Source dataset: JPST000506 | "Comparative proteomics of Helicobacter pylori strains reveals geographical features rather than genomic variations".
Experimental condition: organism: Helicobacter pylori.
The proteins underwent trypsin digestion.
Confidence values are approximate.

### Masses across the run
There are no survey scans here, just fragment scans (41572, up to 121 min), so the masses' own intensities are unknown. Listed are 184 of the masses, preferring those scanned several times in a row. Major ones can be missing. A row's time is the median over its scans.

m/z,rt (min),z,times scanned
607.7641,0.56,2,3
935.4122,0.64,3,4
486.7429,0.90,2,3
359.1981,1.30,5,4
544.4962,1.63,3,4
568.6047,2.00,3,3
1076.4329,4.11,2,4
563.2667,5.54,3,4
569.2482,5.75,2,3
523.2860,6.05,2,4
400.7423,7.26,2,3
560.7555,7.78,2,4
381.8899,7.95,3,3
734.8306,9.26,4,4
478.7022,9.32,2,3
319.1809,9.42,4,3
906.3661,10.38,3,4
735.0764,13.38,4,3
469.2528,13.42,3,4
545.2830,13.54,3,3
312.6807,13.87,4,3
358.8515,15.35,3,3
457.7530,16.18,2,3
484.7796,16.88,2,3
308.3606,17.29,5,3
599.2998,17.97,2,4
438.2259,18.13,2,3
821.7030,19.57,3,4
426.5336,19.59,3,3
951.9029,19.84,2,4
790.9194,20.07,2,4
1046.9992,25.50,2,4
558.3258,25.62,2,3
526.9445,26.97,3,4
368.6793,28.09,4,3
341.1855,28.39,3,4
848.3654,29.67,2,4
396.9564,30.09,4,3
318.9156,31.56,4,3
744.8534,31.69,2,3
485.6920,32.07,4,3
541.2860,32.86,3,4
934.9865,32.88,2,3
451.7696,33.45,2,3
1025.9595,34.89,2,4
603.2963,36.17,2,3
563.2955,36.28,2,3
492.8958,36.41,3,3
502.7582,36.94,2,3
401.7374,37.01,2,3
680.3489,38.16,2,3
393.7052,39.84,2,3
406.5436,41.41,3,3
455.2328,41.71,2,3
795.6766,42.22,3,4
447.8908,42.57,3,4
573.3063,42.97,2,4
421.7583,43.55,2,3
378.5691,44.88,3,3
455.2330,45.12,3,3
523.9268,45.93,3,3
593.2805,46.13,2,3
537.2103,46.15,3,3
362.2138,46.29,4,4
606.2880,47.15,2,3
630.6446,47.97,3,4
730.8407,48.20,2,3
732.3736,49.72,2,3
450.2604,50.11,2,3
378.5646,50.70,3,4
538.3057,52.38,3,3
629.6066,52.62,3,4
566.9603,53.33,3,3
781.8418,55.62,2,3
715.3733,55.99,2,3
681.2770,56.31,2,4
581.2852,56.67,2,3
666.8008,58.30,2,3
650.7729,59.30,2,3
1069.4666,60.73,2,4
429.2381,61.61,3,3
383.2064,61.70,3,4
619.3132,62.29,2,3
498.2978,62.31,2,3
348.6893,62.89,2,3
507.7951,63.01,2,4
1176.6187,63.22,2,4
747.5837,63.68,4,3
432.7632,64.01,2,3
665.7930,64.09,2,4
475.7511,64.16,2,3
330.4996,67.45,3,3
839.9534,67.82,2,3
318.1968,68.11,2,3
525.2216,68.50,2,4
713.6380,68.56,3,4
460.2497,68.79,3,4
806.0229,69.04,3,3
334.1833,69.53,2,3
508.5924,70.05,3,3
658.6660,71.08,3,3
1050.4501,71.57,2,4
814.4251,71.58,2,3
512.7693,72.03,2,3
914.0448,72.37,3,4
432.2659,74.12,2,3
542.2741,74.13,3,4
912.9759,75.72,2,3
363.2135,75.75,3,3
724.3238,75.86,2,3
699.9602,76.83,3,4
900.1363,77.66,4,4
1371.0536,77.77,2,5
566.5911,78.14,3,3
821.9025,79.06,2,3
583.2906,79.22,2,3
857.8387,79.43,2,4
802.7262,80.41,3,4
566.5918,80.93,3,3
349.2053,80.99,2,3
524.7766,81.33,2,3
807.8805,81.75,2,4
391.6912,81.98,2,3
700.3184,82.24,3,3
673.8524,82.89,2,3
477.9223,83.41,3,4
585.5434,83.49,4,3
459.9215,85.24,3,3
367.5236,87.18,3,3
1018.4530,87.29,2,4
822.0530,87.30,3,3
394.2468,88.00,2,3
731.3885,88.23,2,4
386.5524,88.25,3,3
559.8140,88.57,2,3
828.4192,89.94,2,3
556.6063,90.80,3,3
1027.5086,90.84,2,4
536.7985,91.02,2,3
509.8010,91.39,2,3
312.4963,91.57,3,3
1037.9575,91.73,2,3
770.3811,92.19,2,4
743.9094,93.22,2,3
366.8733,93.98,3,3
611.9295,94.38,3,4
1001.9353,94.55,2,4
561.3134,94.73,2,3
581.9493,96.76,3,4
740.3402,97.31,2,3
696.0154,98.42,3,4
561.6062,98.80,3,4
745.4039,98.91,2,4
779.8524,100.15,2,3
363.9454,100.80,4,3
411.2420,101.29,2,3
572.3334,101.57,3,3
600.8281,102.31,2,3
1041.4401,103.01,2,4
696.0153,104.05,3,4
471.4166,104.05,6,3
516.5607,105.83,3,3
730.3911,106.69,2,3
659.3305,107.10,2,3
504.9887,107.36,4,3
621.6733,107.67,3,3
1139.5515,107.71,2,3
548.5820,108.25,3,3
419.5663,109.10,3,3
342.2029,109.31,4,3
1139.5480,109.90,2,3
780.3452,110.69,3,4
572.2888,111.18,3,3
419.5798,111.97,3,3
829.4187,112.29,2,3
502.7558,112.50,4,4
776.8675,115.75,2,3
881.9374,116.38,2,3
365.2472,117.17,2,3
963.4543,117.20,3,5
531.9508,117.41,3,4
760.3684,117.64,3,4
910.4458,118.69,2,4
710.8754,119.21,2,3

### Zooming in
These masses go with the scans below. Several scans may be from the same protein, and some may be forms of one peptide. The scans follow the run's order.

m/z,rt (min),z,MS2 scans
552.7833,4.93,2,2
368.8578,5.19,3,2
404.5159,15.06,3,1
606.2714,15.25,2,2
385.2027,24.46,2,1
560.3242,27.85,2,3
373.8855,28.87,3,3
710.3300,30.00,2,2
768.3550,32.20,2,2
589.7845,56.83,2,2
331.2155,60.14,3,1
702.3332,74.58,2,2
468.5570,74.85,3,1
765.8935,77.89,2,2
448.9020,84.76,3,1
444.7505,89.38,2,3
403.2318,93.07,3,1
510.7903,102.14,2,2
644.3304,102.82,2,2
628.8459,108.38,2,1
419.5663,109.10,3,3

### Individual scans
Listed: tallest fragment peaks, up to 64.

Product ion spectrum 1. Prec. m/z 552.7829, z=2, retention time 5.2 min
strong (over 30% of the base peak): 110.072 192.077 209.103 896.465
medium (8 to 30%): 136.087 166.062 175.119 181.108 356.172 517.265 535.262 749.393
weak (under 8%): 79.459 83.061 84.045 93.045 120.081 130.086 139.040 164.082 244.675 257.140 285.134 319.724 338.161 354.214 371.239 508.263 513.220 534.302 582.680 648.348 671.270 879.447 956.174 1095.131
Suggested sequence: AHFTNYPVR (near certain, 99%)
From: Cell division protein FtsA (ftsA, A0AAE7TR08)
Identified fragments: 175.119 is y1 | 371.239 is y3 | 534.302 is y4 | 648.348 is y5 | 749.393 is y6 | 896.465 is y7 | 517.265 is y8(2+) | 209.103 is b2 | 356.172 is b3 | 354.214 is y3-17 | 879.447 is y7-17 | 508.263 is y8-18(2+) | 338.161 is b3-18 | 181.108 is a2 | 257.140 is internal HF-28 | 285.134 is internal HF | 110.072 is imm H | 120.081 is imm F

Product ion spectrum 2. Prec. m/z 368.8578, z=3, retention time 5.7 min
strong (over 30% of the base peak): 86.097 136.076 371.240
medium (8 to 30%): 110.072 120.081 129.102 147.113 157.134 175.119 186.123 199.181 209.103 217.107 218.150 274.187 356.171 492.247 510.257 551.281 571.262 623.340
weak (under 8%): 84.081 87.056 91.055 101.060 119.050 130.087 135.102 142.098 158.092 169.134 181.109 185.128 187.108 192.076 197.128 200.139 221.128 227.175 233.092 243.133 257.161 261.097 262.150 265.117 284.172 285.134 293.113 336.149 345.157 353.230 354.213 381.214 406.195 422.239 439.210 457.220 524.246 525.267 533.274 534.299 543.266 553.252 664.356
Same neutral mass as scan 1, in a different charge state and at about the same time. Shared peaks include that scan's b2, b3, y1, y3 and y4.
Suggested sequence: AHFTNYPVR (near certain, 99%)
From: Cell division protein FtsA (ftsA, A0AAE7TR08)
Identified fragments: 175.119 is y1 | 274.187 is y2 | 371.240 is y3 | 186.123 is y3(2+) | 534.299 is y4 | 209.103 is b2 | 356.171 is b3 | 457.220 is b4 | 571.262 is b5 | 158.092 is y1-17 | 257.161 is y2-17 | 353.230 is y3-18 | 354.213 is y3-17 | 439.210 is b4-18 | 553.252 is b5-18 | 181.109 is a2 | 543.266 is a5 | 169.134 is internal PV-28 | 197.128 is internal PV | 285.134 is internal HF | 87.056 is imm N | 110.072 is imm H | 120.081 is imm F | 136.076 is imm Y

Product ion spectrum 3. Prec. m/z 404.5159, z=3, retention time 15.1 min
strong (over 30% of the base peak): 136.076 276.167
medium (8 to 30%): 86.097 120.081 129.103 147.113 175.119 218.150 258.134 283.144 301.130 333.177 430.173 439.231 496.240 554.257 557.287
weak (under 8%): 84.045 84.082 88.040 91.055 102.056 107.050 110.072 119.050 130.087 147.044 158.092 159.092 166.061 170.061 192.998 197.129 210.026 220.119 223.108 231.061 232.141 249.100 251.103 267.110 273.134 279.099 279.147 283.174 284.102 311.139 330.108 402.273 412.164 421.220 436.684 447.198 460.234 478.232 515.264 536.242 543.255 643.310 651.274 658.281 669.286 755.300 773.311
Suggested sequence: YHEIDDYTR (near certain, 99%)
From: Cell division protein FtsA (ftsA, A0AAE7TR08)
Identified fragments: 175.119 is y1 | 276.167 is y2 | 439.231 is y3 | 220.119 is y3(2+) | 554.257 is y4 | 669.286 is y5 | 301.130 is b2 | 430.173 is b3 | 543.255 is b4 | 658.281 is b5 | 773.311 is b6 | 158.092 is y1-17 | 421.220 is y3-18 | 536.242 is y4-18 | 651.274 is y5-18 | 412.164 is b3-18 | 755.300 is b6-18 | 273.134 is a2 | 515.264 is a4 | 231.061 is internal DD | 249.100 is internal HE-18 | 251.103 is internal DY-28 | 267.110 is internal HE | 279.099 is internal DY | 84.045 is imm E-18 | 86.097 is imm L/I | 88.040 is imm D | 102.056 is imm E | 110.072 is imm H | 136.076 is imm Y

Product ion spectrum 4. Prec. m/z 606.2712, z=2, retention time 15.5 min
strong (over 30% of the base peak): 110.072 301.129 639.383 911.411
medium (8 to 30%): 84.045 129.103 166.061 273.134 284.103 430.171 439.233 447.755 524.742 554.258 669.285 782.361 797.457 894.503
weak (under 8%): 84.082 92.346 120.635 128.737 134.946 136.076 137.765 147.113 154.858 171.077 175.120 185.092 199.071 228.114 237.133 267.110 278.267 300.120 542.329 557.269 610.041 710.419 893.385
Same neutral mass as scan 3, at another charge and at about the same time. Recurring here: scan 3's b2, b3, y1, y3, y4 and y5.
Suggested sequence: YHEIDDYTR (near certain, 99%)
From: Cell division protein FtsA (ftsA, A0AAE7TR08)
Identified fragments: 175.120 is y1 | 439.233 is y3 | 554.258 is y4 | 669.285 is y5 | 782.361 is y6 | 911.411 is y7 | 524.742 is y8(2+) | 301.129 is b2 | 430.171 is b3 | 893.385 is y7-18 | 273.134 is a2 | 267.110 is internal HE | 84.045 is imm E-18 | 110.072 is imm H | 136.076 is imm Y

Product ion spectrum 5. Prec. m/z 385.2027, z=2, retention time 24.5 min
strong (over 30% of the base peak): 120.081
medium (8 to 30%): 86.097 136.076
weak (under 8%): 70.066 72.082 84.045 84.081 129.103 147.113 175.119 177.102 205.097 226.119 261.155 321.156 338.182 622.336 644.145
Suggested sequence: FGGGIYR (very likely, 85%); alternatively FGGGLYR (long shot, 10%)
From: McrB family protein (F7218_00210, A0A7K1NY41)
Identified fragments, assuming the first: 175.119 is y1 | 338.182 is y2 | 622.336 is y6 | 205.097 is b2 | 321.156 is y2-17 | 177.102 is a2 | 86.097 is imm L/I | 120.081 is imm F | 136.076 is imm Y

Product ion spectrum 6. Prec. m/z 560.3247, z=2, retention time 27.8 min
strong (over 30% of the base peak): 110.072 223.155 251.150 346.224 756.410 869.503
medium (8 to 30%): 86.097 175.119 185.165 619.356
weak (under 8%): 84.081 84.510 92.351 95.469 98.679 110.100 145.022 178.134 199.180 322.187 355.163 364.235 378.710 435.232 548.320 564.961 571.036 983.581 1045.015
Suggested sequence: HILHALPYR (near certain, 99%)
From: Cell division protein FtsA (ftsA, A0AAE7TR08)
Identified fragments: 175.119 is y1 | 435.232 is y3 | 548.320 is y4 | 619.356 is y5 | 756.410 is y6 | 378.710 is y6(2+) | 869.503 is y7 | 251.150 is b2 | 364.235 is b3 | 346.224 is b3-18 | 223.155 is a2 | 322.187 is internal LHA | 86.097 is imm L/I | 110.072 is imm H

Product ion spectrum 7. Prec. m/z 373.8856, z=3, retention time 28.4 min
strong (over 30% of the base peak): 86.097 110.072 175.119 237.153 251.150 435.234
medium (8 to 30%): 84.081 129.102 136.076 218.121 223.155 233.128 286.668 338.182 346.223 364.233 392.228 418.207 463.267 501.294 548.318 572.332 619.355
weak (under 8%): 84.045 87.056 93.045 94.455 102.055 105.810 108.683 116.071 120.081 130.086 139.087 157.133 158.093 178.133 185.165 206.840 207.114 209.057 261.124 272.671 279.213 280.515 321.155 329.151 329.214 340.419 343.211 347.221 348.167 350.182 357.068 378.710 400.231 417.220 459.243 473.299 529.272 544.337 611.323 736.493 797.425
The same neutral mass as scan 6, at another charge. Shared peaks include that scan's b2, b3, y1, y3, y4, y5 and y6(2+).
Suggested sequence: HILHALPYR (near certain, 99%)
From: Cell division protein FtsA (ftsA, A0AAE7TR08)
Identified fragments: 175.119 is y1 | 338.182 is y2 | 435.234 is y3 | 218.121 is y3(2+) | 548.318 is y4 | 619.355 is y5 | 378.710 is y6(2+) | 251.150 is b2 | 364.233 is b3 | 501.294 is b4 | 572.332 is b5 | 286.668 is b5(2+) | 343.211 is b6(2+) | 158.093 is y1-17 | 321.155 is y2-17 | 418.207 is y3-17 | 346.223 is b3-18 | 223.155 is a2 | 473.299 is a4 | 544.337 is a5 | 233.128 is internal PY-28 | 261.124 is internal PY | 86.097 is imm L/I | 110.072 is imm H | 136.076 is imm Y

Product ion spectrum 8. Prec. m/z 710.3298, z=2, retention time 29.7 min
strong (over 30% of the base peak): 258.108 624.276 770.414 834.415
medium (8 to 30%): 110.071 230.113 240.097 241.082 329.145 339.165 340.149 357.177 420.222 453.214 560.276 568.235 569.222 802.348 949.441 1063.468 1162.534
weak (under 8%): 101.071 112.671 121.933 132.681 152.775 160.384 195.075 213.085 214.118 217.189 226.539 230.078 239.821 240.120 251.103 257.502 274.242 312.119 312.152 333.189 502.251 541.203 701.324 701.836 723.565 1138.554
Suggested sequence: QEVNDPLGM[+15.9949]SGTR (near certain, 99%)
From: Cell division protein FtsA (ftsA, A0AAE7TR08)
Identified fragments: 333.189 is y3 | 420.222 is y4 | 624.276 is y6 | 834.415 is y8 | 949.441 is y9 | 258.108 is b2 | 357.177 is b3 | 560.276 is y6-64 | 770.414 is y8-64 | 240.097 is b2-18 | 241.082 is b2-17 | 339.165 is b3-18 | 340.149 is b3-17 | 453.214 is b4-18 | 568.235 is b5-18 | 569.222 is b5-17 | 101.071 is a1 | 230.113 is a2 | 701.324 is precursor-18(2+) | 213.085 is internal DP | 214.118 is internal VN | 230.078 is internal ND | 329.145 is internal VND

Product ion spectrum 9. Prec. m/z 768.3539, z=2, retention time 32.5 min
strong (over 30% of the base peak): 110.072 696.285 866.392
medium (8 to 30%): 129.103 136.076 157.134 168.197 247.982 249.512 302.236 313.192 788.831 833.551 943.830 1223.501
Suggested sequence: IAQNNEGLSSMEDK (toss-up, 60%)
From: McrB family protein (F7218_00210, A0A7K1NY41), if the peptide is right
Identified fragments: 696.285 is y6 | 866.392 is y8 | 1223.501 is y11 | 313.192 is b3 | 129.103 is y1-18 | 157.134 is a2

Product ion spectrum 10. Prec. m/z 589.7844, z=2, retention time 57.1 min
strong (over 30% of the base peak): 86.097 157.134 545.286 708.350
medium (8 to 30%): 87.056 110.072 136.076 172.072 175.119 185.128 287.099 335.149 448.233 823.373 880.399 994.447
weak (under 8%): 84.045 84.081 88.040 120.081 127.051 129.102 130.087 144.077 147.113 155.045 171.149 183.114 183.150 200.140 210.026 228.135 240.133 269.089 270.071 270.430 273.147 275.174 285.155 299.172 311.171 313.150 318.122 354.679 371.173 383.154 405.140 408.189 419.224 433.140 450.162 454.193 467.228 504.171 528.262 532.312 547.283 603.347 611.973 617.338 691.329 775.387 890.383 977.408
Suggested sequence: ALNGDYPIC[+57.0215]R (near certain, 99%)
From: Glucokinase (glk, O25731)
Identified fragments: 175.119 is y1 | 335.149 is y2 | 448.233 is y3 | 545.286 is y4 | 708.350 is y5 | 354.679 is y5(2+) | 823.373 is y6 | 880.399 is y7 | 994.447 is y8 | 185.128 is b2 | 299.172 is b3 | 318.122 is y2-17 | 528.262 is y4-17 | 691.329 is y5-17 | 977.408 is y8-17 | 454.193 is b5-17 | 157.134 is a2 | 144.077 is internal NG-28 | 172.072 is internal NG | 200.140 is internal LN-28 | 228.135 is internal LN | 285.155 is internal LNG | 287.099 is internal NGD | 371.173 is internal PIC[+57.0215] | 450.162 is internal NGDY | 86.097 is imm L/I | 87.056 is imm N | 88.040 is imm D | 136.076 is imm Y

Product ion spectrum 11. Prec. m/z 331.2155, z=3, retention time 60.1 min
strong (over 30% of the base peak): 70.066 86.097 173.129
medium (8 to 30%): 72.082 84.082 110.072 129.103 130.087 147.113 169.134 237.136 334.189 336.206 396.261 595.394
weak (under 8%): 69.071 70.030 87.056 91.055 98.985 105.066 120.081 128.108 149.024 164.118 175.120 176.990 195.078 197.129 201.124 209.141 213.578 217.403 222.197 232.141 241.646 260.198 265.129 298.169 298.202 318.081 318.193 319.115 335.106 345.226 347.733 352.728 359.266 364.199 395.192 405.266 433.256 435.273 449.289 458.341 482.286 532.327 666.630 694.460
Suggested sequence: SIPVHVVLK (near certain, 99%)
From: Glucokinase (glk, O25731)
Identified fragments: 147.113 is y1 | 260.198 is y2 | 359.266 is y3 | 595.394 is y5 | 298.202 is y5(2+) | 694.460 is y6 | 347.733 is y6(2+) | 396.261 is y7(2+) | 201.124 is b2 | 129.103 is y1-18 | 130.087 is y1-17 | 173.129 is a2 | 169.134 is internal PV-28 | 197.129 is internal PV | 209.141 is internal VH-28 | 237.136 is internal VH | 334.189 is internal PVH | 336.206 is internal VHV | 433.256 is internal PVHV | 435.273 is internal VHVV | 449.289 is internal HVVL | 532.327 is internal PVHVV | 70.066 is imm P | 72.082 is imm V | 84.082 is imm K-17 | 86.097 is imm L/I | 110.072 is imm H

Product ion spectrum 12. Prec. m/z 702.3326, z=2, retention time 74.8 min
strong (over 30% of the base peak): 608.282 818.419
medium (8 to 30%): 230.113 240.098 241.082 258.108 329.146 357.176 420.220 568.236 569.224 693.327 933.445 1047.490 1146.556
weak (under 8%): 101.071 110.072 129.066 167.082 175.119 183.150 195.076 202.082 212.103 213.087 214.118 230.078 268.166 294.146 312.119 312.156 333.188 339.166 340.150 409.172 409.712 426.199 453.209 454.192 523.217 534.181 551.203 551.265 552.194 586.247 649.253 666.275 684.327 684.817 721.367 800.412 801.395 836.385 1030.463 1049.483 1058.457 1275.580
Relative to scan 8, this peptide measures about 15.99 Da lighter. Shared peaks include scan 8's b2, b3, y3 and y4. Moved by the same mass: that scan's y6 to 608.282, y8 to 818.419, y9 to 933.445.
Suggested sequence: QEVNDPLGMSGTR (near certain, 99%)
From: Cell division protein FtsA (ftsA, A0AAE7TR08)
Identified fragments: 175.119 is y1 | 333.188 is y3 | 420.220 is y4 | 551.265 is y5 | 608.282 is y6 | 721.367 is y7 | 818.419 is y8 | 409.712 is y8(2+) | 933.445 is y9 | 1047.490 is y10 | 1146.556 is y11 | 258.108 is b2 | 357.176 is b3 | 586.247 is b5 | 800.412 is y8-18 | 801.395 is y8-17 | 1030.463 is y10-17 | 240.098 is b2-18 | 241.082 is b2-17 | 339.166 is b3-18 | 340.150 is b3-17 | 453.209 is b4-18 | 454.192 is b4-17 | 568.236 is b5-18 | 569.224 is b5-17 | 666.275 is b6-17 | 836.385 is b8-17 | 101.071 is a1 | 230.113 is a2 | 693.327 is precursor-18(2+) | 202.082 is internal ND-28 | 213.087 is internal DP | 214.118 is internal VN | 230.078 is internal ND | 268.166 is internal PLG | 329.146 is internal VND | 426.199 is internal VNDP

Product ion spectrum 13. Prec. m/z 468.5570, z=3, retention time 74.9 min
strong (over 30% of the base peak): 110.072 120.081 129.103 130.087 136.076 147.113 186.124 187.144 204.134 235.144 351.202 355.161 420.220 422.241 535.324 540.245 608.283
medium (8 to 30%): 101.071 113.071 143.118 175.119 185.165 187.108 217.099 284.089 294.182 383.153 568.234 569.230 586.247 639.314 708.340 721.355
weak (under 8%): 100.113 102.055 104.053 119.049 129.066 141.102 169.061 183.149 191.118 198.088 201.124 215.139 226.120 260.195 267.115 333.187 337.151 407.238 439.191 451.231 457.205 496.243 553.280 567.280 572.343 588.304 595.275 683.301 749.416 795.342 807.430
The same neutral mass as scan 12, in a different charge state and at about the same time. The peaks in common include that scan's b5, y1, y3, y4 and y6.
Suggested sequence: QEVNDPLGMSGTR (near certain, 99%)
From: Cell division protein FtsA (ftsA, A0AAE7TR08)
Identified fragments: 175.119 is y1 | 333.187 is y3 | 420.220 is y4 | 608.283 is y6 | 586.247 is b5 | 683.301 is b6 | 568.234 is b5-18 | 101.071 is a1 | 102.055 is imm E | 104.053 is imm M

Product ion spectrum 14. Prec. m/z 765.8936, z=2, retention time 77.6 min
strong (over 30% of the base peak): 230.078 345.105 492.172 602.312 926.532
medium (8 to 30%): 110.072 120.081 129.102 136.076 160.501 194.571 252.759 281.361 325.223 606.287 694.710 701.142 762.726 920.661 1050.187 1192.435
Suggested sequence: NDDFLPVKPTEQK (very likely, 90%)
From: Cell division protein FtsA (ftsA, A0AAE7TR08)
Identified fragments: 602.312 is y5 | 926.532 is y8 | 230.078 is b2 | 345.105 is b3 | 492.172 is b4 | 129.102 is y1-18 | 325.223 is internal PVK | 120.081 is imm F

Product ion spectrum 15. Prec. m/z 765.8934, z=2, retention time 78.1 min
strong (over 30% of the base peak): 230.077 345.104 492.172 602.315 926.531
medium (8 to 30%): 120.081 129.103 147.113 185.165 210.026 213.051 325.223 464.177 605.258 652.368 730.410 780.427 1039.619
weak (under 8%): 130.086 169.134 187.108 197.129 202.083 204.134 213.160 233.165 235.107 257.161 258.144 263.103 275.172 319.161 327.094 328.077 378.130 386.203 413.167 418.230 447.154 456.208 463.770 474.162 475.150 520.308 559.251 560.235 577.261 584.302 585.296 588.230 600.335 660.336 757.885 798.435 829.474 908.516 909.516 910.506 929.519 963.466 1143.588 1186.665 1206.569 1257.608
Same precursor as scan 14. Shared peaks include that scan's b2, b3, b4, y5 and y8.
Suggested sequence: NDDFLPVKPTEQK (near certain, 99%)
From: Cell division protein FtsA (ftsA, A0AAE7TR08)
Identified fragments: 147.113 is y1 | 275.172 is y2 | 602.315 is y5 | 730.410 is y6 | 829.474 is y7 | 926.531 is y8 | 463.770 is y8(2+) | 1039.619 is y9 | 520.308 is y9(2+) | 230.077 is b2 | 345.104 is b3 | 492.172 is b4 | 605.258 is b5 | 129.103 is y1-18 | 130.086 is y1-17 | 257.161 is y2-18 | 258.144 is y2-17 | 386.203 is y3-18 | 584.302 is y5-18 | 908.516 is y8-18 | 213.051 is b2-17 | 327.094 is b3-18 | 328.077 is b3-17 | 474.162 is b4-18 | 475.150 is b4-17 | 588.230 is b5-17 | 202.083 is a2 | 464.177 is a4 | 577.261 is a5 | 169.134 is internal PV-28 | 197.129 is internal PV | 235.107 is internal DF-28 | 263.103 is internal DF | 325.223 is internal PVK | 378.130 is internal DDF | 456.208 is internal PTEQ | 652.368 is internal PVKPTE | 120.081 is imm F

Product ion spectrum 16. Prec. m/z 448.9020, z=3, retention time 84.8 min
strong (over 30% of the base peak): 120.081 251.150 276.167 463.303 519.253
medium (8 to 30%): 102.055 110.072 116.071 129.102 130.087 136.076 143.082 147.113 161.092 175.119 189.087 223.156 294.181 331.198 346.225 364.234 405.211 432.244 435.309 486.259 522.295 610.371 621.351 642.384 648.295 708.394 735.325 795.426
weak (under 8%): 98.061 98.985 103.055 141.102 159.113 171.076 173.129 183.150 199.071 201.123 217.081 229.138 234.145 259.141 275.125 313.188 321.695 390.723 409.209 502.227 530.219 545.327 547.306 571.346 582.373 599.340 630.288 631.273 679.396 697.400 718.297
Suggested sequence: HLLVFSENETR (near certain, 99%)
From: McrB family protein (F7218_00210, A0A7K1NY41)
Identified fragments: 175.119 is y1 | 276.167 is y2 | 405.211 is y3 | 519.253 is y4 | 648.295 is y5 | 735.325 is y6 | 251.150 is b2 | 364.234 is b3 | 463.303 is b4 | 610.371 is b5 | 697.400 is b6 | 259.141 is y2-17 | 502.227 is y4-17 | 630.288 is y5-18 | 631.273 is y5-17 | 718.297 is y6-17 | 346.225 is b3-18 | 679.396 is b6-18 | 223.156 is a2 | 435.309 is a4 | 582.373 is a5 | 199.071 is internal SE-18 | 217.081 is internal SE | 102.055 is imm E | 110.072 is imm H | 120.081 is imm F
Probably mixed in: TSSVLDFK/2 at m/z 448.74, with 147.113 is y1 | 189.087 is b2 | 294.181 is y2 | 409.209 is y3 | 522.295 is y4 | 708.394 is y6 | 795.426 is y7

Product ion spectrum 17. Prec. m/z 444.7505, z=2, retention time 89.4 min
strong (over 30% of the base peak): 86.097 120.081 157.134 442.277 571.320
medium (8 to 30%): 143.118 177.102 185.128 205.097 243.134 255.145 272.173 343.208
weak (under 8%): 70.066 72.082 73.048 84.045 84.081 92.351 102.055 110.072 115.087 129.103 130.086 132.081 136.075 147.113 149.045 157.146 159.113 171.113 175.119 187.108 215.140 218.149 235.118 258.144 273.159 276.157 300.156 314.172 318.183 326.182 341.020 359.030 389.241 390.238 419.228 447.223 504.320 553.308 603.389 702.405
Suggested sequence: FGLEVAPR (near certain, 99%)
From: Glucokinase (glk, O25731)
Identified fragments: 175.119 is y1 | 272.173 is y2 | 343.208 is y3 | 442.277 is y4 | 571.320 is y5 | 205.097 is b2 | 318.183 is b3 | 447.223 is b4 | 255.145 is y2-17 | 326.182 is y3-17 | 553.308 is y5-18 | 177.102 is a2 | 419.228 is a4 | 143.118 is internal GL-28 | 171.113 is internal GL | 215.140 is internal LE-28 | 243.134 is internal LE | 300.156 is internal GLE | 70.066 is imm P | 72.082 is imm V | 84.045 is imm E-18 | 86.097 is imm L/I | 102.055 is imm E | 120.081 is imm F

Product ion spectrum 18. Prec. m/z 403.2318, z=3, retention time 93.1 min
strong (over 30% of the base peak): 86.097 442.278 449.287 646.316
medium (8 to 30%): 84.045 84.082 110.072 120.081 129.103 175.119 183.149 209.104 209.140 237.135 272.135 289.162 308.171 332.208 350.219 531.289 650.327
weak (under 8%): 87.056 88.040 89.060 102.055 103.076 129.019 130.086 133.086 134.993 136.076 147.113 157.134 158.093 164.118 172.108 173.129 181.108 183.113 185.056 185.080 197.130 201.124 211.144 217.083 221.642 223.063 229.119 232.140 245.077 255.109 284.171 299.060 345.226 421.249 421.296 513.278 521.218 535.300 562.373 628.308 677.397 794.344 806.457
Suggested sequence: HVLVIDEINR (near certain, 99%)
From: McrB family protein (F7218_00210, A0A7K1NY41)
Identified fragments: 175.119 is y1 | 289.162 is y2 | 531.289 is y4 | 646.316 is y5 | 237.135 is b2 | 350.219 is b3 | 449.287 is b4 | 562.373 is b5 | 677.397 is b6 | 158.093 is y1-17 | 272.135 is y2-17 | 513.278 is y4-18 | 628.308 is y5-18 | 332.208 is b3-18 | 209.140 is a2 | 201.124 is internal ID-28 | 217.083 is internal DE-28 | 229.119 is internal ID | 245.077 is internal DE | 84.045 is imm E-18 | 86.097 is imm L/I | 87.056 is imm N | 88.040 is imm D | 102.055 is imm E | 110.072 is imm H
Probably mixed in: HAVINDLPLGR/3 at m/z 402.23, with 209.104 is b2 | 232.140 is y2 | 308.171 is b3 | 345.226 is y3 | 442.278 is y4 | 535.300 is b5 | 650.327 is b6

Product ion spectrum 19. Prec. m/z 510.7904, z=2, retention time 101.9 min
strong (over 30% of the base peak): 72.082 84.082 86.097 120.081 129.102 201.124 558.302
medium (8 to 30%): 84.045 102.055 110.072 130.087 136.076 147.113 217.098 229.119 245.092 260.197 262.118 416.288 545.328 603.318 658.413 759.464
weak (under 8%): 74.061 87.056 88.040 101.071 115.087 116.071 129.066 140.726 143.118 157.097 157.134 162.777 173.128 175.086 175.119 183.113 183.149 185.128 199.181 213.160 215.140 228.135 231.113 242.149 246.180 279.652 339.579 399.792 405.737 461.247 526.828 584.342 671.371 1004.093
Suggested sequence: FNTLEAVVK (near certain, 99%)
From: McrB family protein (F7218_00210, A0A7K1NY41)
Identified fragments: 147.113 is y1 | 246.180 is y2 | 416.288 is y4 | 545.328 is y5 | 658.413 is y6 | 759.464 is y7 | 262.118 is b2 | 129.102 is y1-18 | 130.087 is y1-17 | 245.092 is b2-17 | 215.140 is internal TL | 72.082 is imm V | 74.061 is imm T | 84.045 is imm E-18 | 84.082 is imm K-17 | 86.097 is imm L/I | 87.056 is imm N | 102.055 is imm E | 120.081 is imm F

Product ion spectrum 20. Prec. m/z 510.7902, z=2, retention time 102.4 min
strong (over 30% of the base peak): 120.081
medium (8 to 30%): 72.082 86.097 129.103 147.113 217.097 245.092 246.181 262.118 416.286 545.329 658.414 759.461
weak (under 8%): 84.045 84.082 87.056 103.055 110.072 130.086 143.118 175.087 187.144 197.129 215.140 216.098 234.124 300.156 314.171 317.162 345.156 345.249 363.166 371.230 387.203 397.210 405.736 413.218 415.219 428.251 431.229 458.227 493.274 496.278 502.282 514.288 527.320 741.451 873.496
The same precursor as scan 19. The peaks in common include that scan's b2, y1, y2, y4, y5, y6 and y7.
Suggested sequence: FNTLEAVVK (near certain, 99%)
From: McrB family protein (F7218_00210, A0A7K1NY41)
Identified fragments: 147.113 is y1 | 246.181 is y2 | 345.249 is y3 | 416.286 is y4 | 545.329 is y5 | 658.414 is y6 | 759.461 is y7 | 873.496 is y8 | 262.118 is b2 | 363.166 is b3 | 129.103 is y1-18 | 130.086 is y1-17 | 527.320 is y5-18 | 741.451 is y7-18 | 371.230 is y7-18(2+) | 428.251 is y8-18(2+) | 245.092 is b2-17 | 345.156 is b3-18 | 234.124 is a2 | 502.282 is precursor-17(2+) | 187.144 is internal TL-28 | 197.129 is internal TL-18 | 215.140 is internal TL | 216.098 is internal NT | 300.156 is internal EAV | 314.171 is internal LEA | 415.219 is internal TLEA | 458.227 is internal NTLE | 72.082 is imm V | 84.045 is imm E-18 | 84.082 is imm K-17 | 86.097 is imm L/I | 87.056 is imm N | 120.081 is imm F

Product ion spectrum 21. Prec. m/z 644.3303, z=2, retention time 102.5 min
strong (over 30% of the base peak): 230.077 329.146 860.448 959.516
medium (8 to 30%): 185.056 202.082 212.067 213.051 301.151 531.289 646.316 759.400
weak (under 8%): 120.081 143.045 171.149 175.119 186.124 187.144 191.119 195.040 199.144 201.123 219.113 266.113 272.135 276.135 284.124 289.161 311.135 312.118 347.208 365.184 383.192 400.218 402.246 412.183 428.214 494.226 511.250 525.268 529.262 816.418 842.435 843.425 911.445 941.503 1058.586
Suggested sequence: DNVVTIDEINR (near certain, 99%)
From: Cell division protein FtsA (ftsA, A0AAE7TR08)
Identified fragments: 175.119 is y1 | 289.161 is y2 | 402.246 is y3 | 531.289 is y4 | 646.316 is y5 | 759.400 is y6 | 860.448 is y7 | 959.516 is y8 | 1058.586 is y9 | 230.077 is b2 | 329.146 is b3 | 428.214 is b4 | 529.262 is b5 | 272.135 is y2-17 | 842.435 is y7-18 | 843.425 is y7-17 | 941.503 is y8-18 | 212.067 is b2-18 | 213.051 is b2-17 | 311.135 is b3-18 | 312.118 is b3-17 | 511.250 is b5-18 | 202.082 is a2 | 301.151 is a3 | 400.218 is a4 | 171.149 is internal VV-28 | 199.144 is internal VV | 201.123 is internal VT

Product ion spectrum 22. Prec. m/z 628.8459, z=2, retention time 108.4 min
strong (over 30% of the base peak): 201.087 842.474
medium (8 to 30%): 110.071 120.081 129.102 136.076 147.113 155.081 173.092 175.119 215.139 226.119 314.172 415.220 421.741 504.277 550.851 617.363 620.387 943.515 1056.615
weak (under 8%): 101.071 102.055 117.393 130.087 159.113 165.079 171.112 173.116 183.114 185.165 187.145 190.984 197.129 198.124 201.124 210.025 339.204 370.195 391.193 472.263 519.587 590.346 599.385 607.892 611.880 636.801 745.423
Suggested sequence: AELTPQIISER (near certain, 99%)
From: a variant or close relative of Glucokinase (glk, O25731)
Identified fragments: 175.119 is y1 | 391.193 is y3 | 504.277 is y4 | 617.363 is y5 | 745.423 is y6 | 842.474 is y7 | 421.741 is y7(2+) | 943.515 is y8 | 472.263 is y8(2+) | 1056.615 is y9 | 201.087 is b2 | 314.172 is b3 | 415.220 is b4 | 173.092 is a2 | 183.114 is internal IS-18 | 187.145 is internal LT-28 | 197.129 is internal LT-18 | 198.124 is internal PQ-28 | 201.124 is internal IS | 215.139 is internal LT | 226.119 is internal PQ | 339.204 is internal PQI | 101.071 is imm Q | 102.055 is imm E

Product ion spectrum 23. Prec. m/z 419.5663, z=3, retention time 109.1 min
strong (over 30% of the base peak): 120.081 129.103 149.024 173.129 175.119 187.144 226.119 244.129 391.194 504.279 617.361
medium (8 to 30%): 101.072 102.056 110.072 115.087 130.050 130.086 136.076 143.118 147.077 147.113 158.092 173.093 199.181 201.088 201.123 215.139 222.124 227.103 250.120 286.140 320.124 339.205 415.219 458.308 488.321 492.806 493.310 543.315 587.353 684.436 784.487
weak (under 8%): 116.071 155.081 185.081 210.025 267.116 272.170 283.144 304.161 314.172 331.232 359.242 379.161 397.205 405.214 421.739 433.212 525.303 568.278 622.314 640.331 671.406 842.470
Same neutral mass as scan 22, in a different charge state. The peaks in common include scan 22's b3, b4, y1, y3, y4, y5, y7 and y7(2+).
Suggested sequence: AELTPQIISER (near certain, 99%)
From: a variant or close relative of Glucokinase (glk, O25731)
Identified fragments: 175.119 is y1 | 304.161 is y2 | 391.194 is y3 | 504.279 is y4 | 617.361 is y5 | 842.470 is y7 | 421.739 is y7(2+) | 201.088 is b2 | 314.172 is b3 | 415.219 is b4 | 640.331 is b6 | 158.092 is y1-17 | 244.129 is y4-17(2+) | 397.205 is b4-18 | 622.314 is b6-18 | 173.093 is a2 | 339.205 is internal PQI | 101.072 is imm Q | 102.056 is imm E

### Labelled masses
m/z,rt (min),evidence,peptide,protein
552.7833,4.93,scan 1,AHFTNYPVR,ftsA
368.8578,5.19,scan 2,AHFTNYPVR,ftsA
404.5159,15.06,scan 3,YHEIDDYTR,ftsA
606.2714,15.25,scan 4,YHEIDDYTR,ftsA
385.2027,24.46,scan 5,FGGGIYR,McrB family protein (A0A7K1NY41)
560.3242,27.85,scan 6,HILHALPYR,ftsA
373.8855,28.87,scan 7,HILHALPYR,ftsA
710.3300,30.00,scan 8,QEVNDPLGM[+15.9949]SGTR,ftsA
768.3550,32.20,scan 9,IAQNNEGLSSMEDK (uncertain),"McrB family protein (A0A7K1NY41), if the peptide is right"
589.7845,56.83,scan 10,ALNGDYPIC[+57.0215]R,glk
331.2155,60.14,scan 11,SIPVHVVLK,glk
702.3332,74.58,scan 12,QEVNDPLGMSGTR,ftsA
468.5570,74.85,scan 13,QEVNDPLGMSGTR,ftsA
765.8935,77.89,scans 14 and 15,NDDFLPVKPTEQK,ftsA
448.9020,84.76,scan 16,HLLVFSENETR,McrB family protein (A0A7K1NY41)
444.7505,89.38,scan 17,FGLEVAPR,glk
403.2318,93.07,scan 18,HVLVIDEINR,McrB family protein (A0A7K1NY41)
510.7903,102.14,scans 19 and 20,FNTLEAVVK,McrB family protein (A0A7K1NY41)
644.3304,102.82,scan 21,DNVVTIDEINR,ftsA
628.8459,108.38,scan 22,AELTPQIISER,a variant or close relative of glk
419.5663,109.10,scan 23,AELTPQIISER,a variant or close relative of glk

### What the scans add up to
- Scans 1, 2, 3, 4, 6, 7, 8, 12, 13, 14, 15 and 21: 6 peptides of Cell division protein FtsA (ftsA, A0AAE7TR08). These scans cover residues 126-136, 152-160, 166-178, 372-380, 429-437 and 472-484 of its 498 residues.
- Scans 5, 16, 18, 19 and 20: 4 peptides of McrB family protein (F7218_00210, A0A7K1NY41). These scans cover residues 61-67, 125-135, 231-240 and 416-424 of its 449 residues. Scan 9 may belong here too.
- Scans 10, 11, 17, 22 and 23: 4 peptides of Glucokinase (glk, O25731) or of its close relatives.